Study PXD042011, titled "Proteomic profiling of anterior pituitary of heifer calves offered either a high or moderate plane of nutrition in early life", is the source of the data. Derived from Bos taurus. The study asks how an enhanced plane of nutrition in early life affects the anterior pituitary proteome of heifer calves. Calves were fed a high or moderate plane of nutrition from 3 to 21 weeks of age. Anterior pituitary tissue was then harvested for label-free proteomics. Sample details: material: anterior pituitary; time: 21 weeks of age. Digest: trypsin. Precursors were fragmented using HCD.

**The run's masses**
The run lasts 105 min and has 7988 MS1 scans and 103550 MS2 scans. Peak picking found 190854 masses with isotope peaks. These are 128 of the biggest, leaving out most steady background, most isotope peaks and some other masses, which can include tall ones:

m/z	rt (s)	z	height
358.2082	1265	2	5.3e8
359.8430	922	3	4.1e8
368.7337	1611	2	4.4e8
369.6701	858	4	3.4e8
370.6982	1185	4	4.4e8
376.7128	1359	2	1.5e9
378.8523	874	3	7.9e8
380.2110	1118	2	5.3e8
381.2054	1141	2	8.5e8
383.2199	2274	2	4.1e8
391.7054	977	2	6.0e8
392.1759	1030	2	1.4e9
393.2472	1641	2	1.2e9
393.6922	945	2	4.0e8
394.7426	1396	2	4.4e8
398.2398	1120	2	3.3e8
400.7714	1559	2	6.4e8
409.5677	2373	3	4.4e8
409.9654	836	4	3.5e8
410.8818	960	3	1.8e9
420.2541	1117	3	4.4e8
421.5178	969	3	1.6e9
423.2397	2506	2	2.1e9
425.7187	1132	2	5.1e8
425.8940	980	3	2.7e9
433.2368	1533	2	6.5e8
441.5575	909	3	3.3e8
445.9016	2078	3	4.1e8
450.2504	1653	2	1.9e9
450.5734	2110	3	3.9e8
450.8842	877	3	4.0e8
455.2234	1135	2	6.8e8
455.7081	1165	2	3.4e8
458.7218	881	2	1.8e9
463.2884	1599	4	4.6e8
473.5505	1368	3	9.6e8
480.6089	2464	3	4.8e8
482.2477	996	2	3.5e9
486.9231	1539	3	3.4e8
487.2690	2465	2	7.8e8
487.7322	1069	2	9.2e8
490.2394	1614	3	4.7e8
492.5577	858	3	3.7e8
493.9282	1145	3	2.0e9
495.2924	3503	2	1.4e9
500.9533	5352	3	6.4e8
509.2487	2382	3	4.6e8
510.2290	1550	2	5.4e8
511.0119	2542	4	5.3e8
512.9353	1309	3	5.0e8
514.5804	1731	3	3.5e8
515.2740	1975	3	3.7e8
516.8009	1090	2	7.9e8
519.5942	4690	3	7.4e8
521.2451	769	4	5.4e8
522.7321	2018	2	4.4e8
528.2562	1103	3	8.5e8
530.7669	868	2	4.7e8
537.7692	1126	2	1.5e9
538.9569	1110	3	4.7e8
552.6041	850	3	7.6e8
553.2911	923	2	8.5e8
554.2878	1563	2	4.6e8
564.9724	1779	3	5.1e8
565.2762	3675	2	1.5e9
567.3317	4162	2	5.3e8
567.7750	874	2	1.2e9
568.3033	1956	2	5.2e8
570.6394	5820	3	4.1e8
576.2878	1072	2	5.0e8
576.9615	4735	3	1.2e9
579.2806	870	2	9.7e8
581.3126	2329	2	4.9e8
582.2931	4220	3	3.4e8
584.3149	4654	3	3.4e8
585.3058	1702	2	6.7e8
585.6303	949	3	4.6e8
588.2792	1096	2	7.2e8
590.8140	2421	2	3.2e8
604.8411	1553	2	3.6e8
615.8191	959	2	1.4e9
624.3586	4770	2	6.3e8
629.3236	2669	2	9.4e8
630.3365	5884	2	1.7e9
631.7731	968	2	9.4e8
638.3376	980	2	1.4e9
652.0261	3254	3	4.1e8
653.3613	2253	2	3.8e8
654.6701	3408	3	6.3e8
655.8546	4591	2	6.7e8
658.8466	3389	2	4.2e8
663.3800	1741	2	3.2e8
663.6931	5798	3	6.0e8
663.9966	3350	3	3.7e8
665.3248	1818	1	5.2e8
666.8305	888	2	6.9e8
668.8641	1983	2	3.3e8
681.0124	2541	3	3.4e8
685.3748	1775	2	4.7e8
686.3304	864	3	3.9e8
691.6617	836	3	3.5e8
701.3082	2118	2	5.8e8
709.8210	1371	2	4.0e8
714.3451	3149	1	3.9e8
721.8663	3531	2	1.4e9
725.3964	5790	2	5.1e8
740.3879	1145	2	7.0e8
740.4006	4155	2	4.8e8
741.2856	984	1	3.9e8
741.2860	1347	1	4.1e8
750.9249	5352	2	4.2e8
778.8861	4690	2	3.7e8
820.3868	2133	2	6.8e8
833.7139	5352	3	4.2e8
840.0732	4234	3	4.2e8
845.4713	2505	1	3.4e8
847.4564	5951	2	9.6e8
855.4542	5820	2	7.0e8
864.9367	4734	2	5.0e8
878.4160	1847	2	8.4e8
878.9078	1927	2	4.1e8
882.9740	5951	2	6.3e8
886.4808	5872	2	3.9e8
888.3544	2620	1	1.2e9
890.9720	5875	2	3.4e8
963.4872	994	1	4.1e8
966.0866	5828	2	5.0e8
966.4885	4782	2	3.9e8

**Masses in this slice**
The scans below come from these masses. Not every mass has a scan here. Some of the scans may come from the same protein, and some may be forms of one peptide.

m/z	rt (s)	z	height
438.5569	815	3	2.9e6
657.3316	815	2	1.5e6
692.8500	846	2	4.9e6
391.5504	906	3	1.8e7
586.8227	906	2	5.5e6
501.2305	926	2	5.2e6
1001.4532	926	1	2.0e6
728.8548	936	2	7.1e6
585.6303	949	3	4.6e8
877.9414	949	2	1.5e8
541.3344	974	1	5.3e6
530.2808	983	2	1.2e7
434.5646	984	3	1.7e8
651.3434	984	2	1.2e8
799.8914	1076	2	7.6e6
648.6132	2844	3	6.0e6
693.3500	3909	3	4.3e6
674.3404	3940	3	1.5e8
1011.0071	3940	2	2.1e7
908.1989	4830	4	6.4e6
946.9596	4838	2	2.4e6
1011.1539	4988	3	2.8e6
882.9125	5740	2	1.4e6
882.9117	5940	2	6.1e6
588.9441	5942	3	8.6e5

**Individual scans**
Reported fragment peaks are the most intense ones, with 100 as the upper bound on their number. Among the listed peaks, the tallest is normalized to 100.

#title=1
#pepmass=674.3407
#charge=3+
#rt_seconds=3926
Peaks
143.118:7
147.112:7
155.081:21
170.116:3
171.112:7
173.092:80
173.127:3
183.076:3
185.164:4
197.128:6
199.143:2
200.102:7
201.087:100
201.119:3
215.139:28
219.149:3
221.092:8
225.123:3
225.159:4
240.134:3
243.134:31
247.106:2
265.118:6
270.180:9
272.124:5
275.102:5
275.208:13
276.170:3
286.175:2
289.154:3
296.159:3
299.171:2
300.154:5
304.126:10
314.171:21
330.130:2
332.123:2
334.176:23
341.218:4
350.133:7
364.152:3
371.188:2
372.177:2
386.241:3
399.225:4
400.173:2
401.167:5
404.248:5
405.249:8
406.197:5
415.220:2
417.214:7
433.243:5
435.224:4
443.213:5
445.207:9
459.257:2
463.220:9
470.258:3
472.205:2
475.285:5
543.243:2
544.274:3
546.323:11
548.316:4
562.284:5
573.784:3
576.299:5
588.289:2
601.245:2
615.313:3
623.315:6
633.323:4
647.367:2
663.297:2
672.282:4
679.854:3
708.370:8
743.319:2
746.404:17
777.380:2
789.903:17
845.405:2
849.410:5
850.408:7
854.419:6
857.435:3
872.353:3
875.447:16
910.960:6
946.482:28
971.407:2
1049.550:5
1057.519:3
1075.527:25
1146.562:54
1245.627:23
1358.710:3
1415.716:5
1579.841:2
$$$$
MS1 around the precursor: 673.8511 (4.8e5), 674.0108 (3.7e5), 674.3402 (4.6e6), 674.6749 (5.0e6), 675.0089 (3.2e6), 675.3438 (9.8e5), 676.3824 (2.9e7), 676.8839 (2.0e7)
Possible sequences:
- AELEYGLVAEAEAEAAEKK (high)
Source protein: Pro-opiomelanocortin (POMC, P01190)
Peak annotations:
147.112: y1
275.208: y2
404.248: y3
475.285: y4
546.323: y5
746.404: y7
573.784: y11++
1245.627: y12
623.315: y12++
1358.710: y13
679.854: y13++
1415.716: y14
708.370: y14++
789.903: y15++
854.419: y16++
910.960: y17++
201.087: b2
314.171: b3
443.213: b4
663.297: b6
875.447: b8
946.482: b9
1075.527: b10
1146.562: b11
386.241: y3-H2O
183.076: b2-H2O
296.159: b3-H2O
857.435: b8-H2O
1057.519: b10-H2O
173.092: a2
286.175: a3
415.220: a4
143.118: internal GL-CO
171.112: internal GL
215.139: internal EL-CO
221.092: internal YG
225.123: internal EL-H2O
243.134: internal EL
270.180: internal GLV
272.124: internal AEA
300.154: internal VAE
330.130: internal EAE
332.123: internal EYG-H2O
334.176: internal YGL
341.218: internal GLVA
350.133: internal EYG
371.188: internal VAEA
372.177: internal ELE
401.167: internal AEAE
406.197: internal LEY
433.243: internal YGLV
463.220: internal LEYG

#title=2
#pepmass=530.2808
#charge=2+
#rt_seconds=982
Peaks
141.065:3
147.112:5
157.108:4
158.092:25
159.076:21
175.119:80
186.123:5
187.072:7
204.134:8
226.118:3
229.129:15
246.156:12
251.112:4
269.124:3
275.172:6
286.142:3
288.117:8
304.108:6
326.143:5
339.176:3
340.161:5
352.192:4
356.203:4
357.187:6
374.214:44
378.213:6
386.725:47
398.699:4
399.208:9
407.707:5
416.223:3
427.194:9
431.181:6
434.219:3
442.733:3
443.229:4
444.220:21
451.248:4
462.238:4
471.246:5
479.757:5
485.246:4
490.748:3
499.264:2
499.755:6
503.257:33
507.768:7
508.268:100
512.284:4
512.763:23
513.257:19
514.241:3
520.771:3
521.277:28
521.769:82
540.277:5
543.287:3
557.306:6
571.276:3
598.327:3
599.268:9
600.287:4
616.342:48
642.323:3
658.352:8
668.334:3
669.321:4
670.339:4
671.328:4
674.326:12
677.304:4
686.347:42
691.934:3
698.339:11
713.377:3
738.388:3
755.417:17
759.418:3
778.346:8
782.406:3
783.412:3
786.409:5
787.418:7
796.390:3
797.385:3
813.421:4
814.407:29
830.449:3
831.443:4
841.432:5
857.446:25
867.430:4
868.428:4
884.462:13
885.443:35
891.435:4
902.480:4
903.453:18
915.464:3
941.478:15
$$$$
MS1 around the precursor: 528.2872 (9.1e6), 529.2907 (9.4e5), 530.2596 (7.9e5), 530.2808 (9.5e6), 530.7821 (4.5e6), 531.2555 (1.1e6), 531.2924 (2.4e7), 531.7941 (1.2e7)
Possible sequences:
- TGERLEQAR (high)
Source protein: Pro-opiomelanocortin (POMC, P01190)
Peak annotations:
175.119: y1
246.156: y2
374.214: y3
503.257: y4
616.342: y5
386.725: y6++
451.248: y7++
479.757: y8++
159.076: b2
288.117: b3
444.220: b4
557.306: b5
686.347: b6
814.407: b7
407.707: b7++
885.443: b8
443.229: b8++
157.108: y1-H2O
158.092: y1-NH3
229.129: y2-NH3
356.203: y3-H2O
357.187: y3-NH3
485.246: y4-H2O
598.327: y5-H2O
755.417: y6-NH3
378.213: y6-NH3++
884.462: y7-NH3
442.733: y7-NH3++
941.478: y8-NH3
471.246: y8-NH3++
141.065: b2-H2O
427.194: b4-NH3
540.277: b5-NH3
668.334: b6-H2O
669.321: b6-NH3
796.390: b7-H2O
797.385: b7-NH3
398.699: b7-H2O++
867.430: b8-H2O
434.219: b8-H2O++
416.223: a4
658.352: a6
786.409: a7
857.446: a8
521.277: parent-H2O++
521.769: parent-NH3++
187.072: internal GE

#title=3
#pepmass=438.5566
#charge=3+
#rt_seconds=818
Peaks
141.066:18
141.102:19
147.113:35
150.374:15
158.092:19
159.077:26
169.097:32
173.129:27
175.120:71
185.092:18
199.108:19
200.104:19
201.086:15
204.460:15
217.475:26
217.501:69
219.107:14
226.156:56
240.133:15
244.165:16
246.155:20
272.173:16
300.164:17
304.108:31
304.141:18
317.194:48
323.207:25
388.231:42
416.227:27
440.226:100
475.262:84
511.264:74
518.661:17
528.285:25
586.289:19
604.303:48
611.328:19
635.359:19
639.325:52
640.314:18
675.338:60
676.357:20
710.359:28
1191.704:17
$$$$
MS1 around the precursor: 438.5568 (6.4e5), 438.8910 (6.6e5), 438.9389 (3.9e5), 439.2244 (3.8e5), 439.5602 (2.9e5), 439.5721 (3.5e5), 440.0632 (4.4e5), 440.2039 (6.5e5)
Possible sequences:
- RGPEAQAESAAAR (high)
Source protein: Pro-opiomelanocortin (POMC, P01190)
Peak annotations:
175.120: y1
246.155: y2
317.194: y3
388.231: y4
475.262: y5
604.303: y6
675.338: y7
440.226: b4
511.264: b5
639.325: b6
710.359: b7
158.092: y1-NH3
300.164: y3-NH3
586.289: y6-H2O
611.328: a6
141.066: internal SA-H2O
159.077: internal SA
200.104: internal AQ
201.086: internal EA

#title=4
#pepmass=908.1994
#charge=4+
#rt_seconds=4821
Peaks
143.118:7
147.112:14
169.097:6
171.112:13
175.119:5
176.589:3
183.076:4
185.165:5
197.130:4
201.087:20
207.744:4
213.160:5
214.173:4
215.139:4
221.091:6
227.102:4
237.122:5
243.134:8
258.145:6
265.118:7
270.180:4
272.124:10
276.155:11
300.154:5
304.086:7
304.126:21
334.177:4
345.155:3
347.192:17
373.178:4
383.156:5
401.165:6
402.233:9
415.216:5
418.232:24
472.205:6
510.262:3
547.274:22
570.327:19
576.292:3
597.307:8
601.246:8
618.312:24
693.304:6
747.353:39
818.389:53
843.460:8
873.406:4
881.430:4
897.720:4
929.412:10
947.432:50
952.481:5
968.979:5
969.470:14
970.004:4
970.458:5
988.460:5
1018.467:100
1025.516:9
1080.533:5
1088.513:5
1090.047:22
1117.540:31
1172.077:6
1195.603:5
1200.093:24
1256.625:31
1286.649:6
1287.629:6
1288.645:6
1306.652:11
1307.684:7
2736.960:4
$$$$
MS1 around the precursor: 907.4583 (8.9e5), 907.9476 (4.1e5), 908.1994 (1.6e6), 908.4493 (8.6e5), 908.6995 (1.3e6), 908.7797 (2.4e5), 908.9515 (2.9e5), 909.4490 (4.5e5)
Possible sequences:
- LEQARGPEAQAESAAARAELEYGLVAEAEAEAAEK as its M+1 isotope (high)
Source protein: Pro-opiomelanocortin (POMC, P01190)
Peak annotations:
147.112: y1
276.155: y2
347.192: y3
418.232: y4
547.274: y5
618.312: y6
747.353: y7
818.389: y8
947.432: y9
1018.467: y10
1117.540: y11
1287.629: y13
243.134: b2
952.481: b9
1080.533: b10
576.292: b11++
968.979: b19++
1025.516: b20++
1090.047: b21++
1200.093: b23++
1256.625: b24++
258.145: y2-H2O
929.412: y9-H2O
215.139: a2
143.118: internal GL-CO
171.112: internal GL
183.076: internal EA-H2O
185.165: internal LV-CO
201.087: internal EA
213.160: internal LV
221.091: internal YG
227.102: internal PE
270.180: internal GLV
272.124: internal AEA
300.154: internal VAE
334.177: internal YGL
401.165: internal AEAE

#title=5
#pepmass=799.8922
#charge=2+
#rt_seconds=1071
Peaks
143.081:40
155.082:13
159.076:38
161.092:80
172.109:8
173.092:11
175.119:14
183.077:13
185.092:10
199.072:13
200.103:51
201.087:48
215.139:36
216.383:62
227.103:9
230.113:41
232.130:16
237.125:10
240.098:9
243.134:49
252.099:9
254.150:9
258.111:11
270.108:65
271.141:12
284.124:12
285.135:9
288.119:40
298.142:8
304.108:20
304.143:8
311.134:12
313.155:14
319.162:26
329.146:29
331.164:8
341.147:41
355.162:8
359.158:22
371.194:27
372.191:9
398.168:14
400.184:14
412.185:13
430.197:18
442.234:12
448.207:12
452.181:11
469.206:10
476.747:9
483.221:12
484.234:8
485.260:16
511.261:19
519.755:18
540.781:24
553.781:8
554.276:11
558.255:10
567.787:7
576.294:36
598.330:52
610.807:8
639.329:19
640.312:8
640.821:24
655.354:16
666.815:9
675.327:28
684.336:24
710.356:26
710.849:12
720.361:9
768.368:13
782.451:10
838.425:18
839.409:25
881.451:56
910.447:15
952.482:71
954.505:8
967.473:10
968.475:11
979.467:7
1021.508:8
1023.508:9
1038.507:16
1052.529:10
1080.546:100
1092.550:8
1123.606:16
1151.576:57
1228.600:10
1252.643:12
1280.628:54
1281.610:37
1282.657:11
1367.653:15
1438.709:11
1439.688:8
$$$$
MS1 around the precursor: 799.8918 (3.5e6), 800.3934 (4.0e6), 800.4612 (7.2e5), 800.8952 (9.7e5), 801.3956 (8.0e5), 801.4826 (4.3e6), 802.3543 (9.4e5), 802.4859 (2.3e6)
Possible sequences:
- LEQARGPEAQAESAAA (high)
Source protein: Pro-opiomelanocortin (POMC, P01190)
Peak annotations:
161.092: y2
232.130: y3
319.162: y4
448.207: y5
1228.600: y13
243.134: b2
371.194: b3
442.234: b4
598.330: b5
655.354: b6
881.451: b8
952.482: b9
476.747: b9++
1080.546: b10
540.781: b10++
1151.576: b11
576.294: b11++
1280.628: b12
640.821: b12++
1367.653: b13
684.336: b13++
1438.709: b14
143.081: y2-H2O
430.197: y5-H2O
567.787: b11-NH3++
675.327: b13-H2O++
710.849: b14-H2O++
215.139: a2
155.082: internal GP
159.076: internal SA
172.109: internal QA-CO
173.092: internal EA-CO
183.077: internal EA-H2O
200.103: internal QA
201.087: internal EA
227.103: internal PE
230.113: internal SAA
240.098: internal EQ-H2O
258.111: internal EQ
270.108: internal AES-H2O
271.141: internal AQA
284.124: internal GPE
288.119: internal AES
298.142: internal PEA
311.134: internal EQA-H2O
329.146: internal EQA
355.162: internal GPEA
359.158: internal AESA
400.184: internal EAQA

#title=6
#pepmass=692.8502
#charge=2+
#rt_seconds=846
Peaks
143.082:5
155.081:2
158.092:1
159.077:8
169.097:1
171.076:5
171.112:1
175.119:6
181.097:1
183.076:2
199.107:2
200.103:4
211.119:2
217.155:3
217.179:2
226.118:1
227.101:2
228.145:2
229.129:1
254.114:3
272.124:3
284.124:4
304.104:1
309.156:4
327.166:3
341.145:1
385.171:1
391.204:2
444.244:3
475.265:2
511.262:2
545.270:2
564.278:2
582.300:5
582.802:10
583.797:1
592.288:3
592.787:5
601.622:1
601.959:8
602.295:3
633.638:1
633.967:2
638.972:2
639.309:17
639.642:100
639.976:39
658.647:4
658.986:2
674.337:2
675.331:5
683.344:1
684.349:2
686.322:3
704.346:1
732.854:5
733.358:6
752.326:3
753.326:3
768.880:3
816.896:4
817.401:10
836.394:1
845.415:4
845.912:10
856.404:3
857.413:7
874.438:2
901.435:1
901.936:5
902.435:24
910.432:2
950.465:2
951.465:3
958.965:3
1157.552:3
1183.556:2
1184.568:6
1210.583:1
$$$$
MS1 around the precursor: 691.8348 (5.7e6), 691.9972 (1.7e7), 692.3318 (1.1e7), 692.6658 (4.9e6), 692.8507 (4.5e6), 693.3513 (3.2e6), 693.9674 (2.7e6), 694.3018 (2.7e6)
Compared with scan 3, this peptide measures about 71.04 Da heavier. The peaks in common include scan 3's y1 and y5. Moved by the same mass: scan 3's b4 to 511.262 (b5 here), b5 to 582.300 (b6 here).
Possible sequences:
- ARGPEAQAESAAAR (fairly high)
Source protein: Pro-opiomelanocortin (POMC, P01190)
Peak annotations:
175.119: y1
475.265: y5
874.438: y9
1157.552: y12
228.145: b2
511.262: b5
582.300: b6
391.204: b8++
910.432: b9
1210.583: b13
158.092: y1-NH3
229.129: y2-NH3
857.413: y9-NH3
211.119: b2-NH3

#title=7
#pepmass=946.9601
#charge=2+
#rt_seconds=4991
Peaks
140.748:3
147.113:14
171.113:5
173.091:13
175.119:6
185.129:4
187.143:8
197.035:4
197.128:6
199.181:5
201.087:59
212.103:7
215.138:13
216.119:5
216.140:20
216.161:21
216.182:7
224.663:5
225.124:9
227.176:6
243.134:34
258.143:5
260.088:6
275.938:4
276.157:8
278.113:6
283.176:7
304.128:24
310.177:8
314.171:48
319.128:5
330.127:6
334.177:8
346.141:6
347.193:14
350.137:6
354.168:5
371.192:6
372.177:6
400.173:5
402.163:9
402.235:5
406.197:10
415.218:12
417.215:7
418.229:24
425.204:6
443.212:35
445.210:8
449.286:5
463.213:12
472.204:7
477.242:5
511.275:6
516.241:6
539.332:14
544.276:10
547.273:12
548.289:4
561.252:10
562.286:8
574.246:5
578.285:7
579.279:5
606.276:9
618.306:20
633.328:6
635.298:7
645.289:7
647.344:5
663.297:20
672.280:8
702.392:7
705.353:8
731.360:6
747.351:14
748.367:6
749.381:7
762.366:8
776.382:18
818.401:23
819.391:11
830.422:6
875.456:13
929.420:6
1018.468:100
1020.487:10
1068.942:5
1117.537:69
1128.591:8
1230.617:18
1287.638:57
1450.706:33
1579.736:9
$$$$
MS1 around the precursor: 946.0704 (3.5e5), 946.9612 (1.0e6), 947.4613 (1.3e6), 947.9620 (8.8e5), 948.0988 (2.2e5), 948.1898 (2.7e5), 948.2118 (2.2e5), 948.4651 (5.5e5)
Compared with scan 1, this peptide measures about 128.09 Da lighter. Recurring here: that scan's b2, b3, b4, b6, b8 and y1. Shifted by that mass: that scan's y3 to 276.157 (y2 here), y4 to 347.193 (y3 here), y5 to 418.229 (y4 here), y7 to 618.306 (y6 here), y12 to 1117.537 (y11 here).
Possible sequences:
- AELEYGLVAEAEAEAAEK (high)
Source protein: Pro-opiomelanocortin (POMC, P01190)
Peak annotations:
147.113: y1
276.157: y2
347.193: y3
418.229: y4
547.273: y5
618.306: y6
747.351: y7
1018.468: y10
1117.537: y11
1230.617: y12
1287.638: y13
1450.706: y14
1579.736: y15
201.087: b2
314.171: b3
443.212: b4
606.276: b5
663.297: b6
776.382: b7
875.456: b8
258.143: y2-H2O
929.420: y9-H2O
425.204: b4-H2O
645.289: b6-H2O
173.091: a2
415.218: a4
578.285: a5
171.113: internal GL
215.138: internal EL-CO
225.124: internal EL-H2O
243.134: internal EL
330.127: internal EAE
334.177: internal YGL
350.137: internal EYG
354.168: internal ELE-H2O
371.192: internal VAEA
372.177: internal ELE
406.197: internal LEY

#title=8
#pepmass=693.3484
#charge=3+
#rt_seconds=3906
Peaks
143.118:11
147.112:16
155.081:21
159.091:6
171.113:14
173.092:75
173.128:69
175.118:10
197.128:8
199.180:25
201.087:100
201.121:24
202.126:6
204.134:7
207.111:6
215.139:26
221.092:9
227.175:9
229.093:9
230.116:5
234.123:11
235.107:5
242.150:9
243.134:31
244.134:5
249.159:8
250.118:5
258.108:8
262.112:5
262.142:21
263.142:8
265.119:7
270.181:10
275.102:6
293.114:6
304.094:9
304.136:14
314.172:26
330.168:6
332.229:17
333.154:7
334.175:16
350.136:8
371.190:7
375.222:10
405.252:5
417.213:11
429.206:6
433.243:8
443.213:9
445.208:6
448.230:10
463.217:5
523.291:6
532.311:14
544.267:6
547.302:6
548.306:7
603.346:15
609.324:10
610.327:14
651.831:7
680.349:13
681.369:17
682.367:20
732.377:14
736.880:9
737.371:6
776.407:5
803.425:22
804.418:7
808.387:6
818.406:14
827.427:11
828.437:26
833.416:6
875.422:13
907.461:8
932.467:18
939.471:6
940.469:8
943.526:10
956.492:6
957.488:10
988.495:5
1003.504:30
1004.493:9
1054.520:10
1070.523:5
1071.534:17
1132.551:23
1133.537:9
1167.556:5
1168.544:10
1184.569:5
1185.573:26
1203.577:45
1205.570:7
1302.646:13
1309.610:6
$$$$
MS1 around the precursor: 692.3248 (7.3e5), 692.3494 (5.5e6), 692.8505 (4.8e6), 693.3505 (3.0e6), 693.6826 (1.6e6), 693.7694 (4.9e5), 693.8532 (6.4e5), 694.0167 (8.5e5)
Relative to scan 1, the neutral mass is about 57.02 Da heavier. Shared peaks include scan 1's b2, b3, b4 and y1. Moved by the same mass: that scan's y2 to 332.229, y4 to 532.311, y5 to 603.346, y7 to 803.425, y12 to 1302.646.
Possible sequences:
- AELEYGLVAEAEAEAAEK(+57.02)K (medium)
- AELEYGLVAEAEAEAAEKK(+57.02) (very low)
Localization is not certain.
Source protein: Pro-opiomelanocortin (POMC, P01190), if the peptide is right
Peak annotations under the best match:
147.112: y1
332.229: y2
532.311: y4
603.346: y5
732.377: y6
803.425: y7
932.467: y8
1003.504: y9
1132.551: y10
1203.577: y11
1302.646: y12
651.831: y12++
736.880: y14++
818.406: y15++
939.471: y17++
201.087: b2
314.172: b3
443.213: b4
1185.573: y11-H2O
173.092: a2
270.181: internal GLV
334.175: internal YGL
350.136: internal EYG
371.190: internal VAEA
433.243: internal YGLV
463.217: internal LEYG

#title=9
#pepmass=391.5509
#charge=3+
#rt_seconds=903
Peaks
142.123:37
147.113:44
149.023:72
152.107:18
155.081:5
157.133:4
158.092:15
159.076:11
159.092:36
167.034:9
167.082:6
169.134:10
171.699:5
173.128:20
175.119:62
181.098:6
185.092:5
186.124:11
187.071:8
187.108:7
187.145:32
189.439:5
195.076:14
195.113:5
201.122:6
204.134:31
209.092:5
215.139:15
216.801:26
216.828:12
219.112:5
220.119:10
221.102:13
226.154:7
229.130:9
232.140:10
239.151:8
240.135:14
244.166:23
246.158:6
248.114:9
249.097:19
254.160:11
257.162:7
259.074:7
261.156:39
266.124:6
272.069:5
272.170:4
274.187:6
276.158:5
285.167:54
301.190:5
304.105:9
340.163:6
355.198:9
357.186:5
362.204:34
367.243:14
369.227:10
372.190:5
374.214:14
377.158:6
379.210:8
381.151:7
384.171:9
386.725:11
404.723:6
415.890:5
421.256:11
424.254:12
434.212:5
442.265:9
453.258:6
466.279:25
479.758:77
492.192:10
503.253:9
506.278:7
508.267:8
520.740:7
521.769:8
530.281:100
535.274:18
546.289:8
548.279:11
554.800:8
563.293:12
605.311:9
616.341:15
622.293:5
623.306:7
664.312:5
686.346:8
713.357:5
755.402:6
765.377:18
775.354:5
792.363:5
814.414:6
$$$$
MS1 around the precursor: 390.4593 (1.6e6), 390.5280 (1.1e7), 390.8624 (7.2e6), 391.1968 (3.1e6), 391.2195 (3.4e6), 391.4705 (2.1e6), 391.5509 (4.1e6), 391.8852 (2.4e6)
Relative to scan 2, the neutral mass is about 113.08 Da heavier. Recurring here: scan 2's y1, y2, y3, y4, y5, y6++ and y8++.
Possible sequences:
- LTGERLEQAR (high)
Source protein: Pro-opiomelanocortin (POMC, P01190)
Peak annotations:
175.119: y1
246.158: y2
374.214: y3
503.253: y4
616.341: y5
386.725: y6++
479.758: y8++
530.281: y9++
215.139: b2
158.092: y1-NH3
229.130: y2-NH3
357.186: y3-NH3
521.769: y9-NH3++
187.145: a2
244.166: a3

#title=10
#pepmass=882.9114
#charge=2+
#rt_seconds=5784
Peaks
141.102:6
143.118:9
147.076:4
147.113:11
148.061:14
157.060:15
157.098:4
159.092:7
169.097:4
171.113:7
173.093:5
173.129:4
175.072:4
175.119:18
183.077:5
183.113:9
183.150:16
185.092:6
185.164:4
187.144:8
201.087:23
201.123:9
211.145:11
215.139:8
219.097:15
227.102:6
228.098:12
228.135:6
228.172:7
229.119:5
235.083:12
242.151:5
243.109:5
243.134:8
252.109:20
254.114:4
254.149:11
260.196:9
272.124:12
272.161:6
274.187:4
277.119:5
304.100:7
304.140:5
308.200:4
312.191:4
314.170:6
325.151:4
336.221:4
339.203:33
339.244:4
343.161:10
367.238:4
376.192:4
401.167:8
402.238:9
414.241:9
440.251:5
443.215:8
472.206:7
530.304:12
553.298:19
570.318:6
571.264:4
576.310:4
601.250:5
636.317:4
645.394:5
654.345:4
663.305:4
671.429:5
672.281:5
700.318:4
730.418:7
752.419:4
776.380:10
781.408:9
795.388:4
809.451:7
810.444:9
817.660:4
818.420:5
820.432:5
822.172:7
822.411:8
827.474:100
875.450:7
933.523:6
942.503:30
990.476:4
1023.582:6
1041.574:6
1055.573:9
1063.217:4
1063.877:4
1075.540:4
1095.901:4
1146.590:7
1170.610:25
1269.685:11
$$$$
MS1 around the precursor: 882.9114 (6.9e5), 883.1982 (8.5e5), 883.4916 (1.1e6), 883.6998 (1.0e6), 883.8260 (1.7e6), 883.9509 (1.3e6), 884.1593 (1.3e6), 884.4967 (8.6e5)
Against scan 7, the neutral mass is about 128.10 Da lighter. Shared peaks include scan 7's b2, b3, b4, b6, b7 and b8. Moved by the same mass: scan 7's y2 to 148.061 (y1 here), y3 to 219.097 (y2 here).
Possible sequences:
- AELEYGLVAEAEAEAAE (high)
Source protein: Pro-opiomelanocortin (POMC, P01190)
Peak annotations:
148.061: y1
219.097: y2
201.087: b2
314.170: b3
443.215: b4
663.305: b6
776.380: b7
875.450: b8
1075.540: b10
1146.590: b11
272.124: y3-H2O
401.167: y4-H2O
472.206: y5-H2O
601.250: y6-H2O
672.281: y7-H2O
183.077: b2-H2O
173.093: a2

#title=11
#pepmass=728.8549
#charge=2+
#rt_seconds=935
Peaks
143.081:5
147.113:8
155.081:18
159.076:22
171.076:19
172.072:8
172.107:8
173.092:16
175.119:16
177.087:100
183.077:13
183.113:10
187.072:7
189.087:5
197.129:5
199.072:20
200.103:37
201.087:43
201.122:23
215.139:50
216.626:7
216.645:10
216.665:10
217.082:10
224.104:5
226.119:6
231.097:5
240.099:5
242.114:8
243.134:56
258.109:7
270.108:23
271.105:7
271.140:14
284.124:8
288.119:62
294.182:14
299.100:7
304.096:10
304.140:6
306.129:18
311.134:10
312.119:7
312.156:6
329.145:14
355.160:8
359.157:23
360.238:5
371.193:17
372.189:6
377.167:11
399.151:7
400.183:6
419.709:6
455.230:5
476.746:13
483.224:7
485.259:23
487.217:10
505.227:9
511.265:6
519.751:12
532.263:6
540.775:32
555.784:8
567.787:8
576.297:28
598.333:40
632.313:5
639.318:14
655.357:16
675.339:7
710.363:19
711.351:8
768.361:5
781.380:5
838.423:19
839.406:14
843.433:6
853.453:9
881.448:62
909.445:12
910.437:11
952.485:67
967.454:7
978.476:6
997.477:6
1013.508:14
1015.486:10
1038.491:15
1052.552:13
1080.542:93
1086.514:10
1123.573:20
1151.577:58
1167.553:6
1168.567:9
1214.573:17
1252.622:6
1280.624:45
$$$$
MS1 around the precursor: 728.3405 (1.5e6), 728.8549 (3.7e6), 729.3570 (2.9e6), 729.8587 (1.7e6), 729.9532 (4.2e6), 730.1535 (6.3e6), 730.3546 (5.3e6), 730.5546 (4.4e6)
Against scan 5, the neutral mass is about 142.07 Da lighter. Recurring here: scan 5's b8, b9, b9++, b10, b10++, b11, b11++ and b12. Shifted by that mass: scan 5's y4 to 177.087 (y2 here), y5 to 306.129 (y3 here), y13 to 1086.514 (y11 here).
Possible sequences:
- LEQARGPEAQAESA (high)
Source protein: Pro-opiomelanocortin (POMC, P01190)
Peak annotations:
177.087: y2
306.129: y3
377.167: y4
505.227: y5
1015.486: y10
1086.514: y11
1214.573: y12
243.134: b2
371.193: b3
598.333: b5
655.357: b6
881.448: b8
952.485: b9
476.746: b9++
1080.542: b10
540.775: b10++
1151.577: b11
576.297: b11++
1280.624: b12
159.076: y2-H2O
288.119: y3-H2O
359.157: y4-H2O
487.217: y5-H2O
997.477: y10-H2O
532.263: b10-NH3++
567.787: b11-NH3++
215.139: a2
853.453: a8
1052.552: a10
1252.622: a12
155.081: internal GP
172.107: internal QA-CO
173.092: internal EA-CO
183.077: internal EA-H2O
189.087: internal ES-CO
199.072: internal ES-H2O
200.103: internal QA
201.087: internal EA
217.082: internal ES
240.099: internal EQ-H2O
258.109: internal EQ
271.140: internal AQA
284.124: internal GPE
311.134: internal EQA-H2O
329.145: internal EQA
355.160: internal GPEA
400.183: internal EAQA

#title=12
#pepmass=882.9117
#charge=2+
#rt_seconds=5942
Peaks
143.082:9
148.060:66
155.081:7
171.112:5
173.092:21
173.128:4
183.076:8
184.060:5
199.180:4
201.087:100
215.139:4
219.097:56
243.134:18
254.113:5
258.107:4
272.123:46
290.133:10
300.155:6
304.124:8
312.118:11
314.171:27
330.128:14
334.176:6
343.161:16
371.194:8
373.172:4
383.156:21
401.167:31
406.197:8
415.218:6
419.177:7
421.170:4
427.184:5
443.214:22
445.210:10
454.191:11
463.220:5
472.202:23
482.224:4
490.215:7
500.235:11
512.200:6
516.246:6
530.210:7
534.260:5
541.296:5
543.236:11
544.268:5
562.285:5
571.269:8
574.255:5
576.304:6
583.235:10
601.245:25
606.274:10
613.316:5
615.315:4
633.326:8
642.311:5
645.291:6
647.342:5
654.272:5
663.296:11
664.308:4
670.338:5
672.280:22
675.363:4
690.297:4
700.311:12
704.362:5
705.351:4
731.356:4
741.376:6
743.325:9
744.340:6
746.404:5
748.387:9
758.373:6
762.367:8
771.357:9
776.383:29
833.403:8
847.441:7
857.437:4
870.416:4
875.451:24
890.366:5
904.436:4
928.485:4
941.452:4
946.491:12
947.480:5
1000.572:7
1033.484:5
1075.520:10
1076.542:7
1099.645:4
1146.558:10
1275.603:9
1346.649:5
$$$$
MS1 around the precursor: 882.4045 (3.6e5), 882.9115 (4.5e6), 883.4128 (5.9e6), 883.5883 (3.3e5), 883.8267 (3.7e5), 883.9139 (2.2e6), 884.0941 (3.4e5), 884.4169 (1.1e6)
The same precursor as scan 10, but 3 min later. The peaks in common include scan 10's b3, b4, b6, b7, b8, b10, y1 and y2.
Possible sequences:
- AELEYGLVAEAEAEAAE (high)
Source protein: Pro-opiomelanocortin (POMC, P01190)
Peak annotations:
148.060: y1
219.097: y2
290.133: y3
419.177: y4
490.215: y5
690.297: y7
890.366: y9
201.087: b2
314.171: b3
443.214: b4
606.274: b5
663.296: b6
776.383: b7
875.451: b8
946.491: b9
1075.520: b10
1146.558: b11
1275.603: b12
1346.649: b13
272.123: y3-H2O
401.167: y4-H2O
472.202: y5-H2O
601.245: y6-H2O
672.280: y7-H2O
183.076: b2-H2O
645.291: b6-H2O
758.373: b7-H2O
857.437: b8-H2O
928.485: b9-H2O
173.092: a2
415.218: a4
748.387: a7
143.082: internal AA
171.112: internal GL
215.139: internal EL-CO
243.134: internal EL
300.155: internal VAE
312.118: internal EAE-H2O
330.128: internal EAE
334.176: internal YGL
343.161: internal AEAA
371.194: internal VAEA
406.197: internal LEY
463.220: internal LEYG

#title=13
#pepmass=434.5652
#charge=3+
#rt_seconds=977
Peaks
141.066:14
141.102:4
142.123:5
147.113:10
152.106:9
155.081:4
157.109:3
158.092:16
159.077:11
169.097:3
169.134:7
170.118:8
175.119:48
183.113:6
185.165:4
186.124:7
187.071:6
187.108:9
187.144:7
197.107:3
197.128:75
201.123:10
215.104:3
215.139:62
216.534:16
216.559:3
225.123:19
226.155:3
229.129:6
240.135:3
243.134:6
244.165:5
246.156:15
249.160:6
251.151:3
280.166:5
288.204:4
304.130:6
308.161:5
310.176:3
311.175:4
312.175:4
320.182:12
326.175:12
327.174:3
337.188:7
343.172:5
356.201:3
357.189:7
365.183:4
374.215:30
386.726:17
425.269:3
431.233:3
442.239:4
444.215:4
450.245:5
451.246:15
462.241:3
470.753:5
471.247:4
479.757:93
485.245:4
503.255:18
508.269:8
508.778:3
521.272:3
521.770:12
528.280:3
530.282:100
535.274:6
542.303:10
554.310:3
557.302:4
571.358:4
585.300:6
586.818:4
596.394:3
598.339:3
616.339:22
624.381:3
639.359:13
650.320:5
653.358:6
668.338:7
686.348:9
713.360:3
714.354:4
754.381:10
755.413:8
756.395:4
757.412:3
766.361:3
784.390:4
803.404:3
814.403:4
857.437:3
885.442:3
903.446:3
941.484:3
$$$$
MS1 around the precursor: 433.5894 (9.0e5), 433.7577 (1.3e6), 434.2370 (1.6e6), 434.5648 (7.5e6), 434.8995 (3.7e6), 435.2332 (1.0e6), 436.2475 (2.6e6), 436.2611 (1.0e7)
Compared with scan 9, this peptide measures about 129.04 Da heavier. The peaks in common include scan 9's y1, y2, y3, y4, y5, y6++, y8++ and y9++.
Possible sequences:
- ELTGERLEQAR (high)
Source protein: Pro-opiomelanocortin (POMC, P01190)
Peak annotations:
175.119: y1
246.156: y2
374.215: y3
503.255: y4
616.339: y5
386.726: y6++
451.246: y7++
479.757: y8++
530.282: y9++
586.818: y10++
243.134: b2
686.348: b6
157.109: y1-H2O
158.092: y1-NH3
229.129: y2-NH3
356.201: y3-H2O
357.189: y3-NH3
485.245: y4-H2O
755.413: y6-NH3
442.239: y7-H2O++
941.484: y8-NH3
470.753: y8-H2O++
471.247: y8-NH3++
521.272: y9-H2O++
521.770: y9-NH3++
225.123: b2-H2O
326.175: b3-H2O
668.338: b6-H2O
215.139: a2
141.066: internal TG-H2O
159.077: internal TG
187.071: internal GE
343.172: internal GER
528.280: internal ERLE

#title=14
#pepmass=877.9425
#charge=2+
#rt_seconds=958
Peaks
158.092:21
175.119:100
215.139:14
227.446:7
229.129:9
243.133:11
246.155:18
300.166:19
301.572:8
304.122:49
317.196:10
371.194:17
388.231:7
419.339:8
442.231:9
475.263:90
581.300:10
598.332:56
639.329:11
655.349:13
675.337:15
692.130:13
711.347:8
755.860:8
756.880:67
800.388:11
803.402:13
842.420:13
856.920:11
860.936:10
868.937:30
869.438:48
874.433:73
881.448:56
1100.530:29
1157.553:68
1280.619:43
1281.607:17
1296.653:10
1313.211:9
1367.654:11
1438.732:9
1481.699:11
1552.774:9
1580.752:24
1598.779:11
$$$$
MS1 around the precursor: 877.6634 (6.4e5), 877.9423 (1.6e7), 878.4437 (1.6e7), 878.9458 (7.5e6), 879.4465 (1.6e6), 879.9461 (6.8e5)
Against scan 5, the neutral mass is about 156.10 Da heavier. Shared peaks include scan 5's b2, b3, b4, b5, b6, b8, b12 and b13. Shifted by that mass: that scan's y2 to 317.196 (y3 here), y3 to 388.231 (y4 here), y4 to 475.263 (y5 here).
Possible sequences:
- LEQARGPEAQAESAAAR (high)
Source protein: Pro-opiomelanocortin (POMC, P01190)
Peak annotations:
175.119: y1
246.155: y2
317.196: y3
388.231: y4
475.263: y5
675.337: y7
803.402: y8
874.433: y9
1100.530: y11
1157.553: y12
756.880: y15++
243.133: b2
371.194: b3
442.231: b4
598.332: b5
655.349: b6
881.448: b8
1280.619: b12
1367.654: b13
1580.752: b16
158.092: y1-NH3
229.129: y2-NH3
300.166: y3-NH3
581.300: b5-NH3
711.347: b14-NH3++
215.139: a2
1552.774: a16
868.937: parent-H2O++
869.438: parent-NH3++

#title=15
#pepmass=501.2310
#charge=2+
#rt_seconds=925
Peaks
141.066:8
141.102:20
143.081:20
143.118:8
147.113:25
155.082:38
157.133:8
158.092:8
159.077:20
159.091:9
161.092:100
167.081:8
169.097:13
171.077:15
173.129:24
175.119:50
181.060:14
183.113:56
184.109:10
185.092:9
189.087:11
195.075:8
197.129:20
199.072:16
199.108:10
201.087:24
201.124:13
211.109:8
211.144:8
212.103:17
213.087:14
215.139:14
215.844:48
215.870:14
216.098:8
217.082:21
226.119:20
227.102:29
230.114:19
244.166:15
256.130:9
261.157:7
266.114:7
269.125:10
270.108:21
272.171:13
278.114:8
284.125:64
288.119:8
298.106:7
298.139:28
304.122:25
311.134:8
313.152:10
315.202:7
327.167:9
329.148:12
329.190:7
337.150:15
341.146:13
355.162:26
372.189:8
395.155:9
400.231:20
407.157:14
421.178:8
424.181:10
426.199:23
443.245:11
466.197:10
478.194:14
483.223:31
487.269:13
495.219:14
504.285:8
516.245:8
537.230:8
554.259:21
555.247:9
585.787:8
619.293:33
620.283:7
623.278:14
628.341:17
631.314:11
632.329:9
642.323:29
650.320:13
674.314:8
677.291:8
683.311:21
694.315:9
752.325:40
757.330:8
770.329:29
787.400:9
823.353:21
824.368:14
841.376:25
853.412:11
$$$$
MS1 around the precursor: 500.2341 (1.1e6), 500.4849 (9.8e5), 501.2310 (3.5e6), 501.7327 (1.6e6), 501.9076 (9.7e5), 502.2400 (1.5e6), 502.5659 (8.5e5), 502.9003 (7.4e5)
Against scan 5, this peptide measures about 597.32 Da lighter. Recurring here: that scan's y2. Shifted by that mass: that scan's b8 to 284.125 (b3 here), b9 to 355.162 (b4 here), b10 to 483.223 (b5 here), b11 to 554.259 (b6 here), b13 to 770.329 (b8 here).
Possible sequences:
- GPEAQAESAAA (high)
Source protein: Pro-opiomelanocortin (POMC, P01190)
Peak annotations:
161.092: y2
155.082: b2
284.125: b3
355.162: b4
483.223: b5
554.259: b6
770.329: b8
841.376: b9
143.081: y2-H2O
266.114: b3-H2O
337.150: b4-H2O
466.197: b5-NH3
537.230: b6-NH3
752.325: b8-H2O
823.353: b9-H2O
256.130: a3
327.167: a4
212.103: internal SAA-H2O
230.114: internal SAA
270.108: internal AES-H2O
288.119: internal AES
298.139: internal PEA
311.134: internal EAQ-H2O
329.148: internal EAQ
426.199: internal PEAQ

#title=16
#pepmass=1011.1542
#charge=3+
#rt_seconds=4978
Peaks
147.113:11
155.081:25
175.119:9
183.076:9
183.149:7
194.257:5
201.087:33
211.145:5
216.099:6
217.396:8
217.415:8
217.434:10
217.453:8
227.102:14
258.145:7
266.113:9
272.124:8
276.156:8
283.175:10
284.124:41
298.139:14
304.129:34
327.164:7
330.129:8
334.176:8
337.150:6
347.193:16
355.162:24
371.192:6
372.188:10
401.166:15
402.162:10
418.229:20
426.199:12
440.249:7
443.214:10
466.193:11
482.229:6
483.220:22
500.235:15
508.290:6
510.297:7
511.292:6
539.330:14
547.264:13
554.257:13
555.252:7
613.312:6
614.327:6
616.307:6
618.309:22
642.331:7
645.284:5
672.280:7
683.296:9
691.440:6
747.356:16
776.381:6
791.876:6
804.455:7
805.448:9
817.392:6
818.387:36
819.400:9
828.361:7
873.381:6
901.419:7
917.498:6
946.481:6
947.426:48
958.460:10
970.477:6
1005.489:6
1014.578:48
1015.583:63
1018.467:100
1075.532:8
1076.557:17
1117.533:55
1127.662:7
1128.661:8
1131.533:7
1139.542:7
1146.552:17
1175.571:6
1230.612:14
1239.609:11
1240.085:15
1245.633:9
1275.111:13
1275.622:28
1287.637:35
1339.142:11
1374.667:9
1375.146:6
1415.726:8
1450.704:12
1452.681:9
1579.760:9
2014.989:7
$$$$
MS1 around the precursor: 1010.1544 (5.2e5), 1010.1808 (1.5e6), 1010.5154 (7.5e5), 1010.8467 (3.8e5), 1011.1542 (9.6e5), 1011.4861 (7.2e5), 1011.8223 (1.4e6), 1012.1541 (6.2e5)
Compared with scan 7, this peptide measures about 1138.54 Da heavier. Shared peaks include scan 7's y6, y7, y10, y11, y12, y13, y14 and y15.
Possible sequences:
- GPEAQAESAAARAELEYGLVAEAEAEAAEK (high)
Source protein: Pro-opiomelanocortin (POMC, P01190)
Peak annotations:
147.113: y1
276.156: y2
347.193: y3
418.229: y4
547.264: y5
618.309: y6
747.356: y7
818.387: y8
947.426: y9
1018.467: y10
1117.533: y11
1230.612: y12
1287.637: y13
1450.704: y14
1579.760: y15
1239.609: y24++
1275.111: y25++
1339.142: y26++
1374.667: y27++
155.081: b2
284.124: b3
355.162: b4
483.220: b5
554.257: b6
683.296: b7
1139.542: b12
901.419: b18++
258.145: y2-H2O
266.113: b3-H2O
337.150: b4-H2O
466.193: b5-NH3
327.164: a4
1005.489: parent-NH3+++
183.076: internal EA-H2O
201.087: internal EA
227.102: internal PE
272.124: internal AEA
298.139: internal PEA
330.129: internal EAE
334.176: internal YGL
371.192: internal VAEA
401.166: internal AEAE
426.199: internal PEAQ
443.214: internal AELE
1275.622: y25++ iso1

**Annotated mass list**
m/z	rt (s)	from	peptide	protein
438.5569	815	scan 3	RGPEAQAESAAAR	POMC
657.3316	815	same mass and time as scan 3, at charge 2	RGPEAQAESAAAR	POMC
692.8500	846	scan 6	ARGPEAQAESAAAR	POMC
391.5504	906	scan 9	LTGERLEQAR	POMC
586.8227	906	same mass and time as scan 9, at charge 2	LTGERLEQAR	POMC
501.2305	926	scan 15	GPEAQAESAAA	POMC
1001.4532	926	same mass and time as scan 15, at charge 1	GPEAQAESAAA	POMC
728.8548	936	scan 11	LEQARGPEAQAESA	POMC
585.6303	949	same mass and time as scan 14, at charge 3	LEQARGPEAQAESAAAR	POMC
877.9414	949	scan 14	LEQARGPEAQAESAAAR	POMC
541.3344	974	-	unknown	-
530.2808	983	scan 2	TGERLEQAR	POMC
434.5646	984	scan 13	ELTGERLEQAR	POMC
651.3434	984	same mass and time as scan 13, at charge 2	ELTGERLEQAR	POMC
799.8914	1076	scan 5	LEQARGPEAQAESAAA	POMC
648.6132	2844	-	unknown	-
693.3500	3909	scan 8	AELEYGLVAEAEAEAAEK(+57.02)K (uncertain)	POMC, if the peptide is right
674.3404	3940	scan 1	AELEYGLVAEAEAEAAEKK	POMC
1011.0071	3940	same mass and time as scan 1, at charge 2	AELEYGLVAEAEAEAAEKK	POMC
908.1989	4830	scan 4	LEQARGPEAQAESAAARAELEYGLVAEAEAEAAEK as its M+1 isotope	POMC
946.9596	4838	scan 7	AELEYGLVAEAEAEAAEK	POMC
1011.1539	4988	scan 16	GPEAQAESAAARAELEYGLVAEAEAEAAEK	POMC
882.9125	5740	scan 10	AELEYGLVAEAEAEAAE	POMC
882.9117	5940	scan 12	AELEYGLVAEAEAEAAE	POMC
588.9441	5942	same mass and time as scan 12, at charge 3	AELEYGLVAEAEAEAAE	POMC

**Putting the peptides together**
- Scans 1, 2, 3, 4, 5, 6, 7, 9, 10, 11, 12, 13, 14, 15 and 16: 14 peptides of Pro-opiomelanocortin (POMC, P01190). These scans cover residues 173-214 of its 265 residues. Scan 8 may belong here too.